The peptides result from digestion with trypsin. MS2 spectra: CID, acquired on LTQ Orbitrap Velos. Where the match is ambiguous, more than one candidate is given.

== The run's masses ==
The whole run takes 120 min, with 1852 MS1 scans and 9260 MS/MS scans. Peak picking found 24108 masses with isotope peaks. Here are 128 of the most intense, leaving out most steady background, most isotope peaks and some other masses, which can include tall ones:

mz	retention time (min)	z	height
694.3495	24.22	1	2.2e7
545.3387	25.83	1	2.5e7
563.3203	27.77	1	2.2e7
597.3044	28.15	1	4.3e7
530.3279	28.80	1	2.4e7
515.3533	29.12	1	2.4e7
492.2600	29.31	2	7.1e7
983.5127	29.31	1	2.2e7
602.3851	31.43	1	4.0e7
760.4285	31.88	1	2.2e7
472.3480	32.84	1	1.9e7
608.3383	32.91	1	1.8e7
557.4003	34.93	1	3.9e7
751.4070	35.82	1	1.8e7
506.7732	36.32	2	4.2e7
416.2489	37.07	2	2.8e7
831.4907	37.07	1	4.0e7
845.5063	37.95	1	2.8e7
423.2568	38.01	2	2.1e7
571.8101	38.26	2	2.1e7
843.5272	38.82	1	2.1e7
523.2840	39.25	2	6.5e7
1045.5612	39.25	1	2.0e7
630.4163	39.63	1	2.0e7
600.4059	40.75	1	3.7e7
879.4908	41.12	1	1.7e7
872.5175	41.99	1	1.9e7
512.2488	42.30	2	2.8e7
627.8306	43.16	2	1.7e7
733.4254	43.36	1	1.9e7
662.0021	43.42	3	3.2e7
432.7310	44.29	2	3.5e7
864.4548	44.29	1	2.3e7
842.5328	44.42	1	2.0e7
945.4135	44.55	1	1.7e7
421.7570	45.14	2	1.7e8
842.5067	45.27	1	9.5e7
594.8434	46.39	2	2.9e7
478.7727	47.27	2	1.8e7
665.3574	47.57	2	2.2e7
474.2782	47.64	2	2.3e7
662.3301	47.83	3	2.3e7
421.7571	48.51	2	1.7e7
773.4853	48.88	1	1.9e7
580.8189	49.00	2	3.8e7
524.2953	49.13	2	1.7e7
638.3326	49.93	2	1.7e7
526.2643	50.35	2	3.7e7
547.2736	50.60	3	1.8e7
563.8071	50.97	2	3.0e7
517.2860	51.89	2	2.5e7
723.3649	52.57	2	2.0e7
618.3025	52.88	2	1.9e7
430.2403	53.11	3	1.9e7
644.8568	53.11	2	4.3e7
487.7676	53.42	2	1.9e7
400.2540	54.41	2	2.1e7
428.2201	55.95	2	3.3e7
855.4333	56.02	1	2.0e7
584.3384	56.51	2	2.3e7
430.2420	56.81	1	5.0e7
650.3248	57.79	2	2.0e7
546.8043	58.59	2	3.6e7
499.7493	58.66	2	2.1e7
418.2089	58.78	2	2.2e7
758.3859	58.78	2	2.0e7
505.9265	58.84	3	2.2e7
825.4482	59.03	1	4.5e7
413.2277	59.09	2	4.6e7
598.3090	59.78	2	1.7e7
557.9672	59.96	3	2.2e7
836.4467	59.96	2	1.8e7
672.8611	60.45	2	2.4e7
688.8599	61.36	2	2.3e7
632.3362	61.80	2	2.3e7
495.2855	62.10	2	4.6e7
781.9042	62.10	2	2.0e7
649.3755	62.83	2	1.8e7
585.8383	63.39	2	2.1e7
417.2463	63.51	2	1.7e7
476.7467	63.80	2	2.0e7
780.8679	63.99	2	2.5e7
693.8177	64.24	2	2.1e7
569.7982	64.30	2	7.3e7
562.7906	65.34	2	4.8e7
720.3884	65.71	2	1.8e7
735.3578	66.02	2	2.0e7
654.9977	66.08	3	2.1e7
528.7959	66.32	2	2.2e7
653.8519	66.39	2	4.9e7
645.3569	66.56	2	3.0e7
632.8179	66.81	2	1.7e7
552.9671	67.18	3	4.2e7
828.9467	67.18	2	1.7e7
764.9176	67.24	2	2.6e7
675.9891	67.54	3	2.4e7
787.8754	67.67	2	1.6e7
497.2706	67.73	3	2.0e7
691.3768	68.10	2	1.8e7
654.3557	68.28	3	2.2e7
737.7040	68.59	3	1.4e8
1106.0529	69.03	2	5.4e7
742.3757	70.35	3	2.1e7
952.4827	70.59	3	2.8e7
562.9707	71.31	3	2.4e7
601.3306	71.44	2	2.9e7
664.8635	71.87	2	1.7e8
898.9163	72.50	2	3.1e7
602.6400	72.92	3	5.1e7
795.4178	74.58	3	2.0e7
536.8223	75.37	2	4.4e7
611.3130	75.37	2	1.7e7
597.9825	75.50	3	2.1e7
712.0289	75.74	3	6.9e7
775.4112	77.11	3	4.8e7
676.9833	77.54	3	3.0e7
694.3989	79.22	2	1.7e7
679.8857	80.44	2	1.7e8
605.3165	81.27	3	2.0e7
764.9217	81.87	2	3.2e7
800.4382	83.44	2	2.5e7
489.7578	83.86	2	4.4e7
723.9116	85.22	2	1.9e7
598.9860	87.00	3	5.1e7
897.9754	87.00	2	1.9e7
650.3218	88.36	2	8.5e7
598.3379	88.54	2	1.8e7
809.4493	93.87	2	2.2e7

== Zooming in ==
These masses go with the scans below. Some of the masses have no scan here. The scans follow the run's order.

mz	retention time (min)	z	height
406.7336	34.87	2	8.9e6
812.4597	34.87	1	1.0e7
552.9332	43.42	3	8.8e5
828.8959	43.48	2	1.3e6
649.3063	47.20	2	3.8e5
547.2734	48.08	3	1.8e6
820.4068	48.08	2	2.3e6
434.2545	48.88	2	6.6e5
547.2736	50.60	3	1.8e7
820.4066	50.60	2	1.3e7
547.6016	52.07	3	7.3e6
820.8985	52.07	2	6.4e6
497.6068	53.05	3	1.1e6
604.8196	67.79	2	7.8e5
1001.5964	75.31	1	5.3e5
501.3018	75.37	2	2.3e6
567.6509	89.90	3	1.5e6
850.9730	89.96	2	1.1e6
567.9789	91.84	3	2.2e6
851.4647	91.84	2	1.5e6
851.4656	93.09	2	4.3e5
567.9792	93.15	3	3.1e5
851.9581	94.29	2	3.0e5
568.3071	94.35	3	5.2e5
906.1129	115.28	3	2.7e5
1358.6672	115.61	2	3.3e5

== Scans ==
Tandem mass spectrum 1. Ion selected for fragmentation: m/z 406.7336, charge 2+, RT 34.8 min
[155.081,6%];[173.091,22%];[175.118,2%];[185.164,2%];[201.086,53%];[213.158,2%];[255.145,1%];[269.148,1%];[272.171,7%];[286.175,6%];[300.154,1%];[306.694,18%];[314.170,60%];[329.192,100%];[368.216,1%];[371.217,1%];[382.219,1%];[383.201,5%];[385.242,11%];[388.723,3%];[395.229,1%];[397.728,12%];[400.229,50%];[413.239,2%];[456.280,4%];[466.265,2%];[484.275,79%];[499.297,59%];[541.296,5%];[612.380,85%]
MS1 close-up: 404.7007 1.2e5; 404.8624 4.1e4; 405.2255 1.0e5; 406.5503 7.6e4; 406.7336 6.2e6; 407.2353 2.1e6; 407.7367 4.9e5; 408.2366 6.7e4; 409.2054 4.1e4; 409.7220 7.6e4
Plausible peptides:
1. AEIVAGPR - high, 99%
Identified fragments:
[155.081,6%] = int. GP;[173.091,22%] = a2;[175.118,2%] = y1;[185.164,2%] = int. IV-CO;[201.086,53%] = b2;[213.158,2%] = int. IV;[255.145,1%] = y2-NH3;[269.148,1%] = unknown;[272.171,7%] = y2;[286.175,6%] = a3;[300.154,1%] = unknown;[306.694,18%] = y6++;[314.170,60%] = b3;[329.192,100%] = y3;[368.216,1%] = unknown;[371.217,1%] = y7++;[382.219,1%] = y4-H2O;[383.201,5%] = y4-NH3;[385.242,11%] = a4;[388.723,3%] = unknown;[395.229,1%] = b4-H2O;[397.728,12%] = p-H2O++;[400.229,50%] = y4;[413.239,2%] = b4;[456.280,4%] = a5;[466.265,2%] = b5-H2O;[484.275,79%] = b5;[499.297,59%] = y5;[541.296,5%] = b6;[612.380,85%] = y6

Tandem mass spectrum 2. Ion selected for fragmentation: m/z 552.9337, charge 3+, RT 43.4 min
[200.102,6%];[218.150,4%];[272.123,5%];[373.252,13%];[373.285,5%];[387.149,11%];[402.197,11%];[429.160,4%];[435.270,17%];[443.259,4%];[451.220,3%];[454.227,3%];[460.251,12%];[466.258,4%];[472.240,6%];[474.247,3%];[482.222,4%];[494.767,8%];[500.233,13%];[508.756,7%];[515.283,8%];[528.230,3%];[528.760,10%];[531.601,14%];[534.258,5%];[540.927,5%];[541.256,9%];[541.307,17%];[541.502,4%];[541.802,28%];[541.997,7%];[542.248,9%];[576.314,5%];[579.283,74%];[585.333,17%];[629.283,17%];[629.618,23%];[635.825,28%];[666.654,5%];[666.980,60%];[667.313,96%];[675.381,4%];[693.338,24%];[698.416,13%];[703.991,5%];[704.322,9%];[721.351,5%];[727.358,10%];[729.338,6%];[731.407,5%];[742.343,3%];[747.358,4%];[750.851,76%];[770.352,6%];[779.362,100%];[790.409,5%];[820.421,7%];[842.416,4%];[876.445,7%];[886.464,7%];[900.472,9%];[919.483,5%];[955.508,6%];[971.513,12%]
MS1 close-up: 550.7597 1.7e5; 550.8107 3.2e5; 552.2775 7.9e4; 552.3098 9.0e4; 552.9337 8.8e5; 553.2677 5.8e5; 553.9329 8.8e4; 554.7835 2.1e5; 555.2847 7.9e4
Plausible peptides:
1. VGDN(+0.98)ITTDHIM(+15.99)PAGAK - fairly high, 95%
Identified fragments:
[200.102,6%] = int. AGA;[218.150,4%] = y2;[272.123,5%] = b3;[373.252,13%] = unknown;[373.285,5%] = unknown;[387.149,11%] = b4;[402.197,11%] = unknown;[429.160,4%] = unknown;[435.270,17%] = unknown;[443.259,4%] = y5;[451.220,3%] = unknown;[454.227,3%] = unknown;[460.251,12%] = unknown;[466.258,4%] = unknown;[472.240,6%] = a5;[474.247,3%] = unknown;[482.222,4%] = b5-H2O;[494.767,8%] = unknown;[500.233,13%] = b5;[508.756,7%] = unknown;[515.283,8%] = unknown;[528.230,3%] = unknown;[528.760,10%] = y10++;[531.601,14%] = p-CH4SO+++;[534.258,5%] = b10++;[540.927,5%] = unknown;[541.256,9%] = unknown;[541.307,17%] = unknown;[541.502,4%] = unknown;[541.802,28%] = unknown;[541.997,7%] = unknown;[542.248,9%] = unknown;[576.314,5%] = unknown;[579.283,74%] = y11++;[585.333,17%] = unknown;[629.283,17%] = unknown;[629.618,23%] = unknown;[635.825,28%] = y12++;[666.654,5%] = unknown;[666.980,60%] = unknown;[667.313,96%] = unknown;[675.381,4%] = unknown;[693.338,24%] = y13++;[698.416,13%] = unknown;[703.991,5%] = unknown;[704.322,9%] = unknown;[721.351,5%] = unknown;[727.358,10%] = unknown;[729.338,6%] = unknown;[731.407,5%] = unknown;[742.343,3%] = y14-NH3++;[747.358,4%] = y15-CH4SO++;[750.851,76%] = y14++;[770.352,6%] = y15-H2O++;[779.362,100%] = y15++;[790.409,5%] = unknown;[820.421,7%] = unknown;[842.416,4%] = unknown;[876.445,7%] = unknown;[886.464,7%] = unknown;[900.472,9%] = unknown;[919.483,5%] = unknown;[955.508,6%] = unknown;[971.513,12%] = unknown

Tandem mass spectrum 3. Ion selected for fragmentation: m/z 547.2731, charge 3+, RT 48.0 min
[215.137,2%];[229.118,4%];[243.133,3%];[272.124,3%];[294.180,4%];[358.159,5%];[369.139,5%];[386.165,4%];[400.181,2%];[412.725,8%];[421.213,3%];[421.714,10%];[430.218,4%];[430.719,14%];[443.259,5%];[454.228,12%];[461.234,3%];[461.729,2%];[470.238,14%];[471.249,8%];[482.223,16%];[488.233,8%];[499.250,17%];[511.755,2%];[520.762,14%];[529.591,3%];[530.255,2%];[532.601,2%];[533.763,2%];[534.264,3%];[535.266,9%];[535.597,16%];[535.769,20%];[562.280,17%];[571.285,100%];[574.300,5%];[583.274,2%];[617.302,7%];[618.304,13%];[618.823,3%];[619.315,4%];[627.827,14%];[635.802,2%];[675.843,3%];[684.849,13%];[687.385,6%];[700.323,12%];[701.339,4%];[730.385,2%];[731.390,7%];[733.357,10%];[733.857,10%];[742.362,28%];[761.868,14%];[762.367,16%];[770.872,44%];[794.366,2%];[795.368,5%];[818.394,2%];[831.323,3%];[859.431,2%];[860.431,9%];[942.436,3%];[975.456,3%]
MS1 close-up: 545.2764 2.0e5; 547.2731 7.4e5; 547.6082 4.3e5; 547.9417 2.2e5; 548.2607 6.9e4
Relative to scan 2, the neutral mass is about 16.98 Da lighter. Shared peaks include scan 2's b3 and y5. Moved by the same mass, divided by the ion's charge: scan 2's y13++ to 684.849, y14++ to 742.362, y15++ to 770.872.
Plausible peptides:
1. VGDNITTDHIMPAGAK - high, 99%
Identified fragments:
[215.137,2%] = int. IT;[229.118,4%] = unknown;[243.133,3%] = unknown;[272.124,3%] = b3;[294.180,4%] = unknown;[358.159,5%] = unknown;[369.139,5%] = b4-NH3;[386.165,4%] = b4;[400.181,2%] = int. GDNI;[412.725,8%] = y8++;[421.213,3%] = unknown;[421.714,10%] = unknown;[430.218,4%] = unknown;[430.719,14%] = unknown;[443.259,5%] = y5;[454.228,12%] = unknown;[461.234,3%] = y9-H2O++;[461.729,2%] = y9-NH3++;[470.238,14%] = y9++;[471.249,8%] = unknown;[482.223,16%] = b5-NH3;[488.233,8%] = unknown;[499.250,17%] = b5;[511.755,2%] = y10-H2O++;[520.762,14%] = y10++;[529.591,3%] = unknown;[530.255,2%] = unknown;[532.601,2%] = unknown;[533.763,2%] = b10++;[534.264,3%] = b10++ isotope;[535.266,9%] = unknown;[535.597,16%] = unknown;[535.769,20%] = unknown;[562.280,17%] = y11-H2O++;[571.285,100%] = y11++;[574.300,5%] = y6;[583.274,2%] = b6-NH3;[617.302,7%] = unknown;[618.304,13%] = unknown;[618.823,3%] = y12-H2O++;[619.315,4%] = y12-NH3++;[627.827,14%] = y12++;[635.802,2%] = unknown;[675.843,3%] = y13-H2O++;[684.849,13%] = y13++;[687.385,6%] = y7;[700.323,12%] = unknown;[701.339,4%] = b7;[730.385,2%] = unknown;[731.390,7%] = unknown;[733.357,10%] = y14-H2O++;[733.857,10%] = y14-H2O++ isotope;[742.362,28%] = y14++;[761.868,14%] = y15-H2O++;[762.367,16%] = y15-H2O++ isotope;[770.872,44%] = y15++;[794.366,2%] = unknown;[795.368,5%] = unknown;[818.394,2%] = unknown;[831.323,3%] = unknown;[859.431,2%] = unknown;[860.431,9%] = unknown;[942.436,3%] = unknown;[975.456,3%] = unknown

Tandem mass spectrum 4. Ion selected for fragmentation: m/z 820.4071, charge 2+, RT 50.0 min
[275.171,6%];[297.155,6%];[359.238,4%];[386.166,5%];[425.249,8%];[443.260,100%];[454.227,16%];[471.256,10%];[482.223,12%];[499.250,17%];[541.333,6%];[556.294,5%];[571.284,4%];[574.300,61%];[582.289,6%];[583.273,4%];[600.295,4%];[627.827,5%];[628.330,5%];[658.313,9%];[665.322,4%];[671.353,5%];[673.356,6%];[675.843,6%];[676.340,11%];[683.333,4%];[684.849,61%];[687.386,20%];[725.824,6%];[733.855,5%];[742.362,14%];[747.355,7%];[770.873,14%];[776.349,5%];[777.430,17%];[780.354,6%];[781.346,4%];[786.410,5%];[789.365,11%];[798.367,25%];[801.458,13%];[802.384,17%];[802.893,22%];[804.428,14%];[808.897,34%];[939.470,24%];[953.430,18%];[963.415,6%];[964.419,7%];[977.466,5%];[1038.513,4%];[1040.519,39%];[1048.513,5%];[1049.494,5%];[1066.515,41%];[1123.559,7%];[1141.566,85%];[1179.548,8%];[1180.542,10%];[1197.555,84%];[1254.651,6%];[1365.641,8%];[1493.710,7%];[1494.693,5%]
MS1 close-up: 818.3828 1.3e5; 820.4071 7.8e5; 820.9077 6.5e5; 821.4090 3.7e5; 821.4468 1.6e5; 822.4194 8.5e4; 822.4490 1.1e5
The same neutral mass as scan 3, in a different charge state, but 2 min later. Recurring here: scan 3's y5, y6, y7, y11++, y12++, y13++, y14++ and y15++.
Plausible peptides:
1. VGDNITTDHIMPAGAK - high, 99%
Identified fragments:
[275.171,6%] = y3;[297.155,6%] = int. PAGA;[359.238,4%] = unknown;[386.166,5%] = b4;[425.249,8%] = unknown;[443.260,100%] = y5;[454.227,16%] = unknown;[471.256,10%] = a5;[482.223,12%] = b5-NH3;[499.250,17%] = b5;[541.333,6%] = unknown;[556.294,5%] = unknown;[571.284,4%] = y11++;[574.300,61%] = y6;[582.289,6%] = b6-H2O;[583.273,4%] = b6-NH3;[600.295,4%] = b6;[627.827,5%] = y12++;[628.330,5%] = y12++ isotope;[658.313,9%] = unknown;[665.322,4%] = unknown;[671.353,5%] = unknown;[673.356,6%] = unknown;[675.843,6%] = y13-H2O++;[676.340,11%] = y13-NH3++;[683.333,4%] = unknown;[684.849,61%] = y13++;[687.386,20%] = y7;[725.824,6%] = unknown;[733.855,5%] = y14-NH3++;[742.362,14%] = y14++;[747.355,7%] = b15++;[770.873,14%] = y15++;[776.349,5%] = unknown;[777.430,17%] = unknown;[780.354,6%] = unknown;[781.346,4%] = unknown;[786.410,5%] = unknown;[789.365,11%] = unknown;[798.367,25%] = b8-H2O;[801.458,13%] = unknown;[802.384,17%] = unknown;[802.893,22%] = unknown;[804.428,14%] = unknown;[808.897,34%] = unknown;[939.470,24%] = y9;[953.430,18%] = b9;[963.415,6%] = unknown;[964.419,7%] = unknown;[977.466,5%] = unknown;[1038.513,4%] = a10;[1040.519,39%] = y10;[1048.513,5%] = b10-H2O;[1049.494,5%] = b10-NH3;[1066.515,41%] = b10;[1123.559,7%] = y11-H2O;[1141.566,85%] = y11;[1179.548,8%] = b11-H2O;[1180.542,10%] = b11-H2O isotope;[1197.555,84%] = b11;[1254.651,6%] = y12;[1365.641,8%] = b13;[1493.710,7%] = b15;[1494.693,5%] = unknown

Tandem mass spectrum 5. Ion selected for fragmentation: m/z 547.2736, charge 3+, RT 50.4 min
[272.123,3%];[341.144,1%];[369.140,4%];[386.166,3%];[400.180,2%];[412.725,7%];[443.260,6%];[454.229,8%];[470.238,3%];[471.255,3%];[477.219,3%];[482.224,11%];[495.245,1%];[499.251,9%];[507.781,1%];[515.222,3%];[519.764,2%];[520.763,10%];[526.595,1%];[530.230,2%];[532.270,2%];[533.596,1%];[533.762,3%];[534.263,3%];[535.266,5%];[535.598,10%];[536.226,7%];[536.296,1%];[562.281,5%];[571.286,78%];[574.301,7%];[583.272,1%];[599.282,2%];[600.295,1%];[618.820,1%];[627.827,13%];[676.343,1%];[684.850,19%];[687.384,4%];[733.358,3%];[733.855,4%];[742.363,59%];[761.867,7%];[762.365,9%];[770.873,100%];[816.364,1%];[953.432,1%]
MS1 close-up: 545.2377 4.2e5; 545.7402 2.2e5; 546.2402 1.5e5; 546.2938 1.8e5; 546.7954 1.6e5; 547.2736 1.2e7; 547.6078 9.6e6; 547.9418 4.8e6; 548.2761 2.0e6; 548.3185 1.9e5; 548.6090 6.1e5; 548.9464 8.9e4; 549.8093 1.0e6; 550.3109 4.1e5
The same neutral mass as scan 4, at another charge and at about the same time. The peaks in common include that scan's y5, y6, y7, y11++, y12++, y13++, y14++ and y15++.
Plausible peptides:
1. VGDNITTDHIMPAGAK - high, 99%
Identified fragments:
[272.123,3%] = b3;[341.144,1%] = unknown;[369.140,4%] = b4-NH3;[386.166,3%] = b4;[400.180,2%] = int. GDNI;[412.725,7%] = y8++;[443.260,6%] = y5;[454.229,8%] = unknown;[470.238,3%] = y9++;[471.255,3%] = a5;[477.219,3%] = b9++;[482.224,11%] = b5-NH3;[495.245,1%] = y14+++;[499.251,9%] = b5;[507.781,1%] = unknown;[515.222,3%] = unknown;[519.764,2%] = unknown;[520.763,10%] = y10++;[526.595,1%] = unknown;[530.230,2%] = unknown;[532.270,2%] = unknown;[533.596,1%] = unknown;[533.762,3%] = b10++;[534.263,3%] = b10++ isotope;[535.266,5%] = unknown;[535.598,10%] = unknown;[536.226,7%] = unknown;[536.296,1%] = unknown;[562.281,5%] = y11-H2O++;[571.286,78%] = y11++;[574.301,7%] = y6;[583.272,1%] = b6-NH3;[599.282,2%] = b11++;[600.295,1%] = b6;[618.820,1%] = y12-H2O++;[627.827,13%] = y12++;[676.343,1%] = y13-NH3++;[684.850,19%] = y13++;[687.384,4%] = y7;[733.358,3%] = y14-H2O++;[733.855,4%] = y14-NH3++;[742.363,59%] = y14++;[761.867,7%] = y15-H2O++;[762.365,9%] = y15-NH3++;[770.873,100%] = y15++;[816.364,1%] = b8;[953.432,1%] = b9

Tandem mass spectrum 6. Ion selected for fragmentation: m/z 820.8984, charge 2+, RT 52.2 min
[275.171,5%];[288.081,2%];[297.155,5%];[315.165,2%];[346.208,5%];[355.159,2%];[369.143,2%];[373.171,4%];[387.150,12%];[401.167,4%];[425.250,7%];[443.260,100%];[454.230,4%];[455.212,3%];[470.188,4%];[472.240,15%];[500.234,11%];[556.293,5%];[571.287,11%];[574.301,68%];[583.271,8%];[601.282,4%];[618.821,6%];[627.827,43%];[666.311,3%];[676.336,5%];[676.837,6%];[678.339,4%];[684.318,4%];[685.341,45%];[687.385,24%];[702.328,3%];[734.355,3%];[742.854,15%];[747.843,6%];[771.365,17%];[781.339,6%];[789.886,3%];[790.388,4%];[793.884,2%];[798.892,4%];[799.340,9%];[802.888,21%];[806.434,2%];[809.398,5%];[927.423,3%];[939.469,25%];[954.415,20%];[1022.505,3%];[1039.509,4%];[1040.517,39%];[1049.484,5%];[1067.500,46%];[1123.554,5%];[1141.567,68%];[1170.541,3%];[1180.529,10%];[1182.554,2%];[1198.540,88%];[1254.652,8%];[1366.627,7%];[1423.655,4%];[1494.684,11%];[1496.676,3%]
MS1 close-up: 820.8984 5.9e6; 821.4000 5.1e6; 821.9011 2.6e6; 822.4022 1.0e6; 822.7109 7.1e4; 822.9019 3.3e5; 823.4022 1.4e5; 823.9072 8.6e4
Relative to scan 4, this peptide measures about 0.98 Da heavier. Recurring here: scan 4's y6, y7, y9, y10, y11, y11++, y12 and y12++. Moved by the same mass: scan 4's b4 to 387.150, b5 to 500.234, b6 to 601.282, b9 to 954.415, b10 to 1067.500.
Plausible peptides:
1. VGDN(+0.98)ITTDHIMPAGAK - high, 99%
Identified fragments:
[275.171,5%] = y3;[288.081,2%] = int. GDN(+0.98);[297.155,5%] = int. PAGA;[315.165,2%] = unknown;[346.208,5%] = y4;[355.159,2%] = unknown;[369.143,2%] = b4-H2O;[373.171,4%] = unknown;[387.150,12%] = b4;[401.167,4%] = int. GDN(+0.98)I;[425.250,7%] = unknown;[443.260,100%] = y5;[454.230,4%] = unknown;[455.212,3%] = unknown;[470.188,4%] = unknown;[472.240,15%] = a5;[500.234,11%] = b5;[556.293,5%] = unknown;[571.287,11%] = y11++;[574.301,68%] = y6;[583.271,8%] = b6-H2O;[601.282,4%] = b6;[618.821,6%] = y12-H2O++;[627.827,43%] = y12++;[666.311,3%] = unknown;[676.336,5%] = y13-H2O++;[676.837,6%] = y13-H2O++ isotope;[678.339,4%] = unknown;[684.318,4%] = b7-H2O;[685.341,45%] = y13++;[687.385,24%] = y7;[702.328,3%] = b7;[734.355,3%] = unknown;[742.854,15%] = y14++;[747.843,6%] = b15++;[771.365,17%] = y15++;[781.339,6%] = unknown;[789.886,3%] = unknown;[790.388,4%] = unknown;[793.884,2%] = unknown;[798.892,4%] = unknown;[799.340,9%] = b8-H2O;[802.888,21%] = unknown;[806.434,2%] = unknown;[809.398,5%] = unknown;[927.423,3%] = unknown;[939.469,25%] = y9;[954.415,20%] = b9;[1022.505,3%] = y10-H2O;[1039.509,4%] = a10;[1040.517,39%] = y10;[1049.484,5%] = b10-H2O;[1067.500,46%] = b10;[1123.554,5%] = y11-H2O;[1141.567,68%] = y11;[1170.541,3%] = a11;[1180.529,10%] = b11-H2O;[1182.554,2%] = unknown;[1198.540,88%] = b11;[1254.652,8%] = y12;[1366.627,7%] = b13;[1423.655,4%] = b14;[1494.684,11%] = b15;[1496.676,3%] = unknown

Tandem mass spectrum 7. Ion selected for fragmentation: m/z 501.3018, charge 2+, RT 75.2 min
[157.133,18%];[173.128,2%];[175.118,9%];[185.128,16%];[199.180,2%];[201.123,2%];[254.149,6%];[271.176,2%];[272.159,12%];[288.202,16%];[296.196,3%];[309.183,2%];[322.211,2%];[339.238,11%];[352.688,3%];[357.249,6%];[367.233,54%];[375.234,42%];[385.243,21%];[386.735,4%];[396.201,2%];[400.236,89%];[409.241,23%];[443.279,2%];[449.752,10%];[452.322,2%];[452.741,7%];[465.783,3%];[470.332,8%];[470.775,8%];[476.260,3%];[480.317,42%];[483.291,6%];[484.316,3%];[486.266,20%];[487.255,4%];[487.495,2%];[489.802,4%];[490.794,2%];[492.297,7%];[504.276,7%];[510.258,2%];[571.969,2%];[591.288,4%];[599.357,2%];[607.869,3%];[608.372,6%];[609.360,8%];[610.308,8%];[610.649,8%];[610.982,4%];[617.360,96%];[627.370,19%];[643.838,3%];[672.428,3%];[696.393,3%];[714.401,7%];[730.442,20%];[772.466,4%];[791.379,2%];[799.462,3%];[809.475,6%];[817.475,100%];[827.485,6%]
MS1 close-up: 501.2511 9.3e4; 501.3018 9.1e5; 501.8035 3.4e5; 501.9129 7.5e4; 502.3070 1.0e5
Plausible peptides:
1. ALSILESLR - high, 99%
Identified fragments:
[157.133,18%] = a2;[173.128,2%] = int. LS-CO;[175.118,9%] = y1;[185.128,16%] = b2;[199.180,2%] = unknown;[201.123,2%] = int. LS;[254.149,6%] = b3-H2O;[271.176,2%] = y2-NH3;[272.159,12%] = b3;[288.202,16%] = y2;[296.196,3%] = unknown;[309.183,2%] = y5++;[322.211,2%] = unknown;[339.238,11%] = unknown;[352.688,3%] = unknown;[357.249,6%] = a4;[367.233,54%] = b4-H2O;[375.234,42%] = y3;[385.243,21%] = b4;[386.735,4%] = unknown;[396.201,2%] = unknown;[400.236,89%] = y7-H2O++;[409.241,23%] = y7++;[443.279,2%] = unknown;[449.752,10%] = unknown;[452.322,2%] = unknown;[452.741,7%] = unknown;[465.783,3%] = y8++;[470.332,8%] = unknown;[470.775,8%] = unknown;[476.260,3%] = unknown;[480.317,42%] = b5-H2O;[483.291,6%] = unknown;[484.316,3%] = unknown;[486.266,20%] = y4-H2O;[487.255,4%] = unknown;[487.495,2%] = unknown;[489.802,4%] = unknown;[490.794,2%] = unknown;[492.297,7%] = p-H2O++;[504.276,7%] = y4;[510.258,2%] = unknown;[571.969,2%] = unknown;[591.288,4%] = unknown;[599.357,2%] = unknown;[607.869,3%] = unknown;[608.372,6%] = unknown;[609.360,8%] = b6-H2O;[610.308,8%] = unknown;[610.649,8%] = unknown;[610.982,4%] = unknown;[617.360,96%] = y5;[627.370,19%] = b6;[643.838,3%] = unknown;[672.428,3%] = unknown;[696.393,3%] = b7-H2O;[714.401,7%] = b7;[730.442,20%] = y6;[772.466,4%] = unknown;[791.379,2%] = unknown;[799.462,3%] = y7-H2O;[809.475,6%] = b8-H2O;[817.475,100%] = y7;[827.485,6%] = b8

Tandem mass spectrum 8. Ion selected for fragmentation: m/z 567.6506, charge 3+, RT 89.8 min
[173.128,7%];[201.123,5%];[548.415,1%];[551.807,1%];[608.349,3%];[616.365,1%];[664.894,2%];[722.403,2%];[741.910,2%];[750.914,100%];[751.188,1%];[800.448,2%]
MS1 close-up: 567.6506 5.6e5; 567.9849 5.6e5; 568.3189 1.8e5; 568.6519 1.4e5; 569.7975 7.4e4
Plausible peptides:
1. TVGDLIQKTENELLK - high, 99%
Identified fragments:
[173.128,7%] = a2;[201.123,5%] = b2;[548.415,1%] = unknown;[551.807,1%] = y9++;[608.349,3%] = y10++;[616.365,1%] = y5;[664.894,2%] = y11++;[722.403,2%] = y12++;[741.910,2%] = y13-H2O++;[750.914,100%] = y13++;[751.188,1%] = unknown;[800.448,2%] = y14++

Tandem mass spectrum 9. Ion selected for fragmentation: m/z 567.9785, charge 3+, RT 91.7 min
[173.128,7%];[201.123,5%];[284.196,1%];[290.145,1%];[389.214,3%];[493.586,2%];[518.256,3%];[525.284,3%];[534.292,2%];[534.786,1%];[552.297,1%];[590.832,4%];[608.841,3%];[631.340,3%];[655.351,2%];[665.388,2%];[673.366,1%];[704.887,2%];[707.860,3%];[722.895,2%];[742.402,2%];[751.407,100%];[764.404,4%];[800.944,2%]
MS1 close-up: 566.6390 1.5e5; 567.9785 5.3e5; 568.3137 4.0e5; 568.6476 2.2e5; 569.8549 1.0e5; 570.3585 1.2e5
Relative to scan 8, the neutral mass is about 0.98 Da heavier. The peaks in common include scan 8's b2. Moved by the same mass, divided by the ion's charge: scan 8's y9++ to 552.297, y10++ to 608.841, y11++ to 665.388, y12++ to 722.895, y13++ to 751.407.
Plausible peptides:
1. TVGDLIQ(+0.98)KTENELLK - low, 50%
2. TVGDLIQKTEN(+0.98)ELLK - very low, 30%
The doubt is over which residue is modified.
Identified fragments for the first candidate:
[173.128,7%] = a2;[201.123,5%] = b2;[284.196,1%] = unknown;[290.145,1%] = unknown;[389.214,3%] = unknown;[493.586,2%] = unknown;[518.256,3%] = unknown;[525.284,3%] = unknown;[534.292,2%] = unknown;[534.786,1%] = b10-H2O++;[552.297,1%] = y9++;[590.832,4%] = unknown;[608.841,3%] = y10++;[631.340,3%] = unknown;[655.351,2%] = unknown;[665.388,2%] = y11++;[673.366,1%] = unknown;[704.887,2%] = unknown;[707.860,3%] = unknown;[722.895,2%] = y12++;[742.402,2%] = y13-H2O++;[751.407,100%] = y13++;[764.404,4%] = unknown;[800.944,2%] = y14++

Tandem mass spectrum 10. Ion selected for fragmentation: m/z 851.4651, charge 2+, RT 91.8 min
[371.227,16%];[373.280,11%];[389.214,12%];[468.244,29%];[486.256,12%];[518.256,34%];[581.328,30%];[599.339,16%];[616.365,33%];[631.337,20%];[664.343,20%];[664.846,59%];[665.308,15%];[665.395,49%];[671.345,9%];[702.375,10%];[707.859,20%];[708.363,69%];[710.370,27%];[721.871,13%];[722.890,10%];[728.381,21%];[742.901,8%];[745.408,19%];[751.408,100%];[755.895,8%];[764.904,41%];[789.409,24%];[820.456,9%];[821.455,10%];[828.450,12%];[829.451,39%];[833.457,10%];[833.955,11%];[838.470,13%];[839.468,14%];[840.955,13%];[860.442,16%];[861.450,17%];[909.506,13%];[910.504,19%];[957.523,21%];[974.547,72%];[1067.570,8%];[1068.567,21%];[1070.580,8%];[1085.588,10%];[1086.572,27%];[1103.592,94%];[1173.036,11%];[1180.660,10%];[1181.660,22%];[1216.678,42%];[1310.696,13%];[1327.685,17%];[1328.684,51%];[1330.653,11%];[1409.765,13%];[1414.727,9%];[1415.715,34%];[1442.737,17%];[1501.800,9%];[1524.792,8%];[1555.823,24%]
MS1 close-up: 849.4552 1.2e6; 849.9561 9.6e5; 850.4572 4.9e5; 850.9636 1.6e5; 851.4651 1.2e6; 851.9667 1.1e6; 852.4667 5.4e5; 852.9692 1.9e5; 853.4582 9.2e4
Against scan 8, the neutral mass is about 0.99 Da heavier. Shared peaks include scan 8's y5. Shifted by that mass, divided by the ion's charge: scan 8's y12++ to 722.890, y13++ to 751.408.
Plausible peptides:
1. TVGDLIQ(+0.98)KTENELLK - high, 99%
Identified fragments:
[371.227,16%] = int. IQ(+0.98)K;[373.280,11%] = y3;[389.214,12%] = unknown;[468.244,29%] = b5-H2O;[486.256,12%] = b5;[518.256,34%] = unknown;[581.328,30%] = b6-H2O;[599.339,16%] = b6;[616.365,33%] = y5;[631.337,20%] = unknown;[664.343,20%] = unknown;[664.846,59%] = unknown;[665.308,15%] = unknown;[665.395,49%] = unknown;[671.345,9%] = unknown;[702.375,10%] = unknown;[707.859,20%] = unknown;[708.363,69%] = unknown;[710.370,27%] = b7-H2O;[721.871,13%] = b13++;[722.890,10%] = y12++;[728.381,21%] = b7;[742.901,8%] = y13-NH3++;[745.408,19%] = y6;[751.408,100%] = y13++;[755.895,8%] = unknown;[764.904,41%] = unknown;[789.409,24%] = unknown;[820.456,9%] = unknown;[821.455,10%] = unknown;[828.450,12%] = y7-H2O;[829.451,39%] = unknown;[833.457,10%] = unknown;[833.955,11%] = unknown;[838.470,13%] = b8-H2O;[839.468,14%] = b8-H2O isotope;[840.955,13%] = unknown;[860.442,16%] = unknown;[861.450,17%] = unknown;[909.506,13%] = unknown;[910.504,19%] = unknown;[957.523,21%] = b9;[974.547,72%] = y8;[1067.570,8%] = unknown;[1068.567,21%] = unknown;[1070.580,8%] = unknown;[1085.588,10%] = y9-H2O;[1086.572,27%] = b10;[1103.592,94%] = y9;[1173.036,11%] = unknown;[1180.660,10%] = unknown;[1181.660,22%] = unknown;[1216.678,42%] = y10;[1310.696,13%] = unknown;[1327.685,17%] = unknown;[1328.684,51%] = unknown;[1330.653,11%] = unknown;[1409.765,13%] = unknown;[1414.727,9%] = unknown;[1415.715,34%] = unknown;[1442.737,17%] = b13;[1501.800,9%] = y13;[1524.792,8%] = unknown;[1555.823,24%] = b14

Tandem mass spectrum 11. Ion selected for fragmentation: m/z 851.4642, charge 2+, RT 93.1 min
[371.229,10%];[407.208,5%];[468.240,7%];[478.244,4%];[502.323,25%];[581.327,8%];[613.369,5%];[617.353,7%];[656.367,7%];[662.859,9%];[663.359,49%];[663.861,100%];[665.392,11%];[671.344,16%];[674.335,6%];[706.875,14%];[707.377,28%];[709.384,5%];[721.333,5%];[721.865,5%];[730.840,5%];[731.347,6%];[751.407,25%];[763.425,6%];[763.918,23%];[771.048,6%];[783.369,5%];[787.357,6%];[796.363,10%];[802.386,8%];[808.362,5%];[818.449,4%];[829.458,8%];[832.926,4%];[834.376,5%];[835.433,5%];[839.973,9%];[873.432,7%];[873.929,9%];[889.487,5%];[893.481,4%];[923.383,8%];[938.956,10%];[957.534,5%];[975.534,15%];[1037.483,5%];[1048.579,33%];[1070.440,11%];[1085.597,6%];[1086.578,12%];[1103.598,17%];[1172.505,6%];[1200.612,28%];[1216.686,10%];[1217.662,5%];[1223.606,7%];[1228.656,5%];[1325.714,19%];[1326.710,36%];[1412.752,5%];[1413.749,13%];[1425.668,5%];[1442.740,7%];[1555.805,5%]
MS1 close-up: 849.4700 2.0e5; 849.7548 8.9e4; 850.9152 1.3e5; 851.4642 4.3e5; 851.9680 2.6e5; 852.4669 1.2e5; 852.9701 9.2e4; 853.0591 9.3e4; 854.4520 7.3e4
Same precursor as scan 10. A modification may sit on another residue here, which would move the fragments between the two sites. The peaks in common include scan 10's b13, b13++, b14, y9, y10 and y13++.
Plausible peptides:
1. TVGDLIQKTEN(+0.98)ELLK - high, 99%
Identified fragments:
[371.229,10%] = unknown;[407.208,5%] = unknown;[468.240,7%] = b5-H2O;[478.244,4%] = unknown;[502.323,25%] = y4;[581.327,8%] = b6-H2O;[613.369,5%] = unknown;[617.353,7%] = y5;[656.367,7%] = y11-H2O++;[662.859,9%] = unknown;[663.359,49%] = unknown;[663.861,100%] = unknown;[665.392,11%] = y11++;[671.344,16%] = unknown;[674.335,6%] = unknown;[706.875,14%] = unknown;[707.377,28%] = unknown;[709.384,5%] = b7-H2O;[721.333,5%] = unknown;[721.865,5%] = b13++;[730.840,5%] = unknown;[731.347,6%] = unknown;[751.407,25%] = y13++;[763.425,6%] = unknown;[763.918,23%] = unknown;[771.048,6%] = unknown;[783.369,5%] = unknown;[787.357,6%] = unknown;[796.363,10%] = unknown;[802.386,8%] = unknown;[808.362,5%] = unknown;[818.449,4%] = unknown;[829.458,8%] = unknown;[832.926,4%] = unknown;[834.376,5%] = unknown;[835.433,5%] = unknown;[839.973,9%] = unknown;[873.432,7%] = unknown;[873.929,9%] = unknown;[889.487,5%] = unknown;[893.481,4%] = unknown;[923.383,8%] = unknown;[938.956,10%] = unknown;[957.534,5%] = y8-H2O;[975.534,15%] = y8;[1037.483,5%] = unknown;[1048.579,33%] = unknown;[1070.440,11%] = unknown;[1085.597,6%] = b10;[1086.578,12%] = y9-NH3;[1103.598,17%] = y9;[1172.505,6%] = unknown;[1200.612,28%] = b11;[1216.686,10%] = y10;[1217.662,5%] = unknown;[1223.606,7%] = unknown;[1228.656,5%] = unknown;[1325.714,19%] = unknown;[1326.710,36%] = unknown;[1412.752,5%] = unknown;[1413.749,13%] = unknown;[1425.668,5%] = unknown;[1442.740,7%] = b13;[1555.805,5%] = b14

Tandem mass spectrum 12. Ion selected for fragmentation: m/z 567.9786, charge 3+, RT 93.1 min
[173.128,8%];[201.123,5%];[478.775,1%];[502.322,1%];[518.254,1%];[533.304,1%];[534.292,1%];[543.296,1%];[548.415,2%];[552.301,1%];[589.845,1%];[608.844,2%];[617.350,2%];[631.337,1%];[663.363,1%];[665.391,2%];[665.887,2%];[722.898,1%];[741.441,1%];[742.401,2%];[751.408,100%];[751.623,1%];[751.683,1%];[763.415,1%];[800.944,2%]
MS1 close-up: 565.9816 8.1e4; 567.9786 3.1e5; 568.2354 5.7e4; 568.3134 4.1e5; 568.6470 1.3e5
Same neutral mass as scan 11, in a different charge state and at about the same time. Shared peaks include scan 11's y4, y5, y11++ and y13++.
Plausible peptides:
1. TVGDLIQKTEN(+0.98)ELLK - high, 98%
Identified fragments:
[173.128,8%] = a2;[201.123,5%] = b2;[478.775,1%] = b9++;[502.322,1%] = y4;[518.254,1%] = unknown;[533.304,1%] = unknown;[534.292,1%] = b10-H2O++;[543.296,1%] = b10++;[548.415,2%] = unknown;[552.301,1%] = y9++;[589.845,1%] = unknown;[608.844,2%] = y10++;[617.350,2%] = y5;[631.337,1%] = unknown;[663.363,1%] = unknown;[665.391,2%] = y11++;[665.887,2%] = y11++ isotope;[722.898,1%] = y12++;[741.441,1%] = unknown;[742.401,2%] = y13-H2O++;[751.408,100%] = y13++;[751.623,1%] = unknown;[751.683,1%] = unknown;[763.415,1%] = unknown;[800.944,2%] = y14++

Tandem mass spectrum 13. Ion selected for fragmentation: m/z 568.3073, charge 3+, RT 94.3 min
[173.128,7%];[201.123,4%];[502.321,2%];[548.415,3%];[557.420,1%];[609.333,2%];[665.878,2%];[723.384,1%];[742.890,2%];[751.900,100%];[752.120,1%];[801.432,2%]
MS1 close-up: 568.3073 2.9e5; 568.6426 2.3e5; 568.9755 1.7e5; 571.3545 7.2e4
Relative to scan 12, the neutral mass is about 0.99 Da heavier. Recurring here: that scan's b2 and y4. Shifted by that mass, divided by the ion's charge: scan 12's y10++ to 609.333, y11++ to 665.878, y12++ to 723.384, y13++ to 751.900, y14++ to 801.432.
Plausible peptides:
1. TVGDLIQ(+0.98)KTEN(+0.98)ELLK - fairly high, 85%
Identified fragments:
[173.128,7%] = a2;[201.123,4%] = b2;[502.321,2%] = y4;[548.415,3%] = unknown;[557.420,1%] = unknown;[609.333,2%] = y10++;[665.878,2%] = y11++;[723.384,1%] = y12++;[742.890,2%] = y13-H2O++;[751.900,100%] = y13++;[752.120,1%] = unknown;[801.432,2%] = y14++

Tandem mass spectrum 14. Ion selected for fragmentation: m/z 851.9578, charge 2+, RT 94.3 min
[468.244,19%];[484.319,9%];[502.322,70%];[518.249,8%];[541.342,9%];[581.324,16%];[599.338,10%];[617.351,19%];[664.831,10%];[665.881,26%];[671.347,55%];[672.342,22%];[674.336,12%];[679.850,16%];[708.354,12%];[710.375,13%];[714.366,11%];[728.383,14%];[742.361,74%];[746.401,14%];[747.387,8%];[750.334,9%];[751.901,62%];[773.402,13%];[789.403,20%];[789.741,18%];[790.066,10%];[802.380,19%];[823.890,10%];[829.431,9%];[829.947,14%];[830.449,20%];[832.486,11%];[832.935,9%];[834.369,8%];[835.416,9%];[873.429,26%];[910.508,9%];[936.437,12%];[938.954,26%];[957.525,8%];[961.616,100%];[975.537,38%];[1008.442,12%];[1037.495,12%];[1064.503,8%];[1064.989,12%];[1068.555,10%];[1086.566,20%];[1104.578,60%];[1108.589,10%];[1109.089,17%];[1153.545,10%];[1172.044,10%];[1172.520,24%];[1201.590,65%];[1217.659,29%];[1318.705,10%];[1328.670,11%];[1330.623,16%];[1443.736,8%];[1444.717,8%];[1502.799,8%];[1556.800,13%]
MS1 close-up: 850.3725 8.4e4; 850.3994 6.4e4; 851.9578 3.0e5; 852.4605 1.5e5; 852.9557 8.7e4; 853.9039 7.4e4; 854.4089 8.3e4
Same neutral mass as scan 13, at another charge and at about the same time. Shared peaks include scan 13's y4, y11++ and y13++.
Plausible peptides:
1. TVGDLIQ(+0.98)KTEN(+0.98)ELLK - high, 99%
Identified fragments:
[468.244,19%] = b5-H2O;[484.319,9%] = y4-H2O;[502.322,70%] = y4;[518.249,8%] = unknown;[541.342,9%] = unknown;[581.324,16%] = b6-H2O;[599.338,10%] = b6;[617.351,19%] = y5;[664.831,10%] = unknown;[665.881,26%] = y11++;[671.347,55%] = unknown;[672.342,22%] = unknown;[674.336,12%] = unknown;[679.850,16%] = unknown;[708.354,12%] = unknown;[710.375,13%] = b7-H2O;[714.366,11%] = unknown;[728.383,14%] = b7;[742.361,74%] = unknown;[746.401,14%] = y6;[747.387,8%] = unknown;[750.334,9%] = unknown;[751.901,62%] = y13++;[773.402,13%] = unknown;[789.403,20%] = unknown;[789.741,18%] = unknown;[790.066,10%] = unknown;[802.380,19%] = unknown;[823.890,10%] = unknown;[829.431,9%] = y7-H2O;[829.947,14%] = unknown;[830.449,20%] = unknown;[832.486,11%] = unknown;[832.935,9%] = unknown;[834.369,8%] = unknown;[835.416,9%] = unknown;[873.429,26%] = unknown;[910.508,9%] = unknown;[936.437,12%] = unknown;[938.954,26%] = unknown;[957.525,8%] = b9;[961.616,100%] = unknown;[975.537,38%] = y8;[1008.442,12%] = unknown;[1037.495,12%] = unknown;[1064.503,8%] = unknown;[1064.989,12%] = unknown;[1068.555,10%] = b10-H2O;[1086.566,20%] = b10;[1104.578,60%] = y9;[1108.589,10%] = unknown;[1109.089,17%] = unknown;[1153.545,10%] = unknown;[1172.044,10%] = unknown;[1172.520,24%] = unknown;[1201.590,65%] = b11;[1217.659,29%] = y10;[1318.705,10%] = unknown;[1328.670,11%] = unknown;[1330.623,16%] = b12;[1443.736,8%] = b13;[1444.717,8%] = unknown;[1502.799,8%] = y13;[1556.800,13%] = b14

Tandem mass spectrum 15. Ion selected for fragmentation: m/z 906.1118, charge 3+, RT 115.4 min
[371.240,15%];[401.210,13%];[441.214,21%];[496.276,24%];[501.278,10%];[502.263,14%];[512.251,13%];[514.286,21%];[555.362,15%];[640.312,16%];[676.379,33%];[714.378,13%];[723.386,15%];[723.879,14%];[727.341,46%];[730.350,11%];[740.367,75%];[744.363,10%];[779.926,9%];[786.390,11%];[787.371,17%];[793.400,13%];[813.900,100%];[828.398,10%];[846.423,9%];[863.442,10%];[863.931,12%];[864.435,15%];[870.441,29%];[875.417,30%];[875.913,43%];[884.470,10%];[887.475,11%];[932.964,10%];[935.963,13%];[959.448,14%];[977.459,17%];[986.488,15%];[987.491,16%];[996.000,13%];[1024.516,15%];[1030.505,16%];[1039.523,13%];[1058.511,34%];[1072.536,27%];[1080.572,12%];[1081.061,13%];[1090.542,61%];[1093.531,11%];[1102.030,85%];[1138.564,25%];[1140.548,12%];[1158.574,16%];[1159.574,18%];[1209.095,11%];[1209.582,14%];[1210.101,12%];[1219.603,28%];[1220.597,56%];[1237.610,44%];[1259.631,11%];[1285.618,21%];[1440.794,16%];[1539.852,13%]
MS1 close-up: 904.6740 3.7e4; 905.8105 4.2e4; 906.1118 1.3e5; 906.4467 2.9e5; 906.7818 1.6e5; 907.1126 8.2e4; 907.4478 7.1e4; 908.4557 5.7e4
Plausible peptides:
1. ADITISGSTMLFPLEQVWSQAYMK - high, 99%
Identified fragments:
[371.240,15%] = unknown;[401.210,13%] = unknown;[441.214,21%] = y3;[496.276,24%] = b5-H2O;[501.278,10%] = unknown;[502.263,14%] = unknown;[512.251,13%] = y4;[514.286,21%] = b5;[555.362,15%] = unknown;[640.312,16%] = y5;[676.379,33%] = unknown;[714.378,13%] = unknown;[723.386,15%] = unknown;[723.879,14%] = unknown;[727.341,46%] = y6;[730.350,11%] = unknown;[740.367,75%] = y12++;[744.363,10%] = unknown;[779.926,9%] = unknown;[786.390,11%] = unknown;[787.371,17%] = unknown;[793.400,13%] = unknown;[813.900,100%] = y13++;[828.398,10%] = unknown;[846.423,9%] = b9;[863.442,10%] = unknown;[863.931,12%] = unknown;[864.435,15%] = unknown;[870.441,29%] = y14++;[875.417,30%] = unknown;[875.913,43%] = unknown;[884.470,10%] = unknown;[887.475,11%] = unknown;[932.964,10%] = unknown;[935.963,13%] = y15++;[959.448,14%] = b10-H2O;[977.459,17%] = b10;[986.488,15%] = y16++;[987.491,16%] = unknown;[996.000,13%] = unknown;[1024.516,15%] = unknown;[1030.505,16%] = unknown;[1039.523,13%] = unknown;[1058.511,34%] = y18++;[1072.536,27%] = b11-H2O;[1080.572,12%] = unknown;[1081.061,13%] = unknown;[1090.542,61%] = b11;[1093.531,11%] = unknown;[1102.030,85%] = y19++;[1138.564,25%] = unknown;[1140.548,12%] = y9;[1158.574,16%] = y20++;[1159.574,18%] = unknown;[1209.095,11%] = y21++;[1209.582,14%] = unknown;[1210.101,12%] = unknown;[1219.603,28%] = b12-H2O;[1220.597,56%] = unknown;[1237.610,44%] = b12;[1259.631,11%] = unknown;[1285.618,21%] = unknown;[1440.794,16%] = unknown;[1539.852,13%] = unknown

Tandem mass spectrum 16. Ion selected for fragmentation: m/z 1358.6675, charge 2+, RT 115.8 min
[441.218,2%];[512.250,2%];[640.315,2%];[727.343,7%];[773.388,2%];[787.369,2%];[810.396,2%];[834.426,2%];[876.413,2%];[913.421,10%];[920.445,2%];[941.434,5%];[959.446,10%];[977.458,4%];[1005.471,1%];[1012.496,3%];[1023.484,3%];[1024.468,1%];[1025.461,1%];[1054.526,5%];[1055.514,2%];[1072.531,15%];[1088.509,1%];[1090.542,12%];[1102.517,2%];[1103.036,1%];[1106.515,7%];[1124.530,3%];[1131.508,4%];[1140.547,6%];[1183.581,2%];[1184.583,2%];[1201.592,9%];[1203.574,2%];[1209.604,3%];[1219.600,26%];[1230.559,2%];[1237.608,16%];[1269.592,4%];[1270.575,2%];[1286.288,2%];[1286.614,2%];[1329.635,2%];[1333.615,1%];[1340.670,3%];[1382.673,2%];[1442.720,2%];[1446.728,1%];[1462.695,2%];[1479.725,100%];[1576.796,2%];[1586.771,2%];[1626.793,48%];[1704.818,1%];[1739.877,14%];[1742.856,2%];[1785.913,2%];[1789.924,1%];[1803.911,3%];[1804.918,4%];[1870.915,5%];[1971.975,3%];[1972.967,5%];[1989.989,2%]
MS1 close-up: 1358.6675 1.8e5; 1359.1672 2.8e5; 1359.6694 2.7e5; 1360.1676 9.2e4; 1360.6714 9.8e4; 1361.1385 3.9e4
Same neutral mass as scan 15, at another charge and at about the same time. Shared peaks include scan 15's b10, b11, b12, y3, y4, y5, y6 and y9.
Plausible peptides:
1. ADITISGSTMLFPLEQVWSQAYMK - high, 99%
Identified fragments:
[441.218,2%] = y3;[512.250,2%] = y4;[640.315,2%] = y5;[727.343,7%] = y6;[773.388,2%] = unknown;[787.369,2%] = unknown;[810.396,2%] = unknown;[834.426,2%] = unknown;[876.413,2%] = unknown;[913.421,10%] = y7;[920.445,2%] = unknown;[941.434,5%] = unknown;[959.446,10%] = b10-H2O;[977.458,4%] = b10;[1005.471,1%] = unknown;[1012.496,3%] = y8;[1023.484,3%] = unknown;[1024.468,1%] = unknown;[1025.461,1%] = unknown;[1054.526,5%] = unknown;[1055.514,2%] = unknown;[1072.531,15%] = b11-H2O;[1088.509,1%] = unknown;[1090.542,12%] = b11;[1102.517,2%] = unknown;[1103.036,1%] = unknown;[1106.515,7%] = unknown;[1124.530,3%] = unknown;[1131.508,4%] = unknown;[1140.547,6%] = y9;[1183.581,2%] = unknown;[1184.583,2%] = unknown;[1201.592,9%] = unknown;[1203.574,2%] = unknown;[1209.604,3%] = unknown;[1219.600,26%] = b12-H2O;[1230.559,2%] = unknown;[1237.608,16%] = b12;[1269.592,4%] = y10;[1270.575,2%] = unknown;[1286.288,2%] = unknown;[1286.614,2%] = unknown;[1329.635,2%] = unknown;[1333.615,1%] = unknown;[1340.670,3%] = unknown;[1382.673,2%] = y11;[1442.720,2%] = unknown;[1446.728,1%] = unknown;[1462.695,2%] = y12-NH3;[1479.725,100%] = y12;[1576.796,2%] = b15;[1586.771,2%] = unknown;[1626.793,48%] = y13;[1704.818,1%] = unknown;[1739.877,14%] = y14;[1742.856,2%] = unknown;[1785.913,2%] = b17-H2O;[1789.924,1%] = unknown;[1803.911,3%] = b17;[1804.918,4%] = b17 isotope;[1870.915,5%] = y15;[1971.975,3%] = y16;[1972.967,5%] = b18-NH3;[1989.989,2%] = b18

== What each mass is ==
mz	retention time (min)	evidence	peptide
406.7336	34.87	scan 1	AEIVAGPR
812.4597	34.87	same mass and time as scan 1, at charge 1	AEIVAGPR
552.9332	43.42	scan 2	VGDN(+0.98)ITTDHIM(+15.99)PAGAK
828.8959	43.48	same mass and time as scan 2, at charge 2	VGDN(+0.98)ITTDHIM(+15.99)PAGAK
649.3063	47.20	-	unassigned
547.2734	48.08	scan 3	VGDNITTDHIMPAGAK
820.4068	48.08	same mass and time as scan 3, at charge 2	VGDNITTDHIMPAGAK
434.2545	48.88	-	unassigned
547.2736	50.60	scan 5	VGDNITTDHIMPAGAK
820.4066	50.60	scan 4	VGDNITTDHIMPAGAK
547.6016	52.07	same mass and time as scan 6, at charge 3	VGDN(+0.98)ITTDHIMPAGAK
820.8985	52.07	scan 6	VGDN(+0.98)ITTDHIMPAGAK
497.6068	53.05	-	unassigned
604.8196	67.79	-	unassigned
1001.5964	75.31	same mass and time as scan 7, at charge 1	ALSILESLR
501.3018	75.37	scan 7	ALSILESLR
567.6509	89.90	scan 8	TVGDLIQKTENELLK
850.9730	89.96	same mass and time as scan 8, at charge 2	TVGDLIQKTENELLK
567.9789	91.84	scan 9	TVGDLIQ(+0.98)KTENELLK (site uncertain)
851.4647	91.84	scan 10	TVGDLIQ(+0.98)KTENELLK
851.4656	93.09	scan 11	TVGDLIQKTEN(+0.98)ELLK
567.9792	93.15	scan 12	TVGDLIQKTEN(+0.98)ELLK
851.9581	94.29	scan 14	TVGDLIQ(+0.98)KTEN(+0.98)ELLK
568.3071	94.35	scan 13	TVGDLIQ(+0.98)KTEN(+0.98)ELLK
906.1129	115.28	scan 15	ADITISGSTMLFPLEQVWSQAYMK
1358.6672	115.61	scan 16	ADITISGSTMLFPLEQVWSQAYMK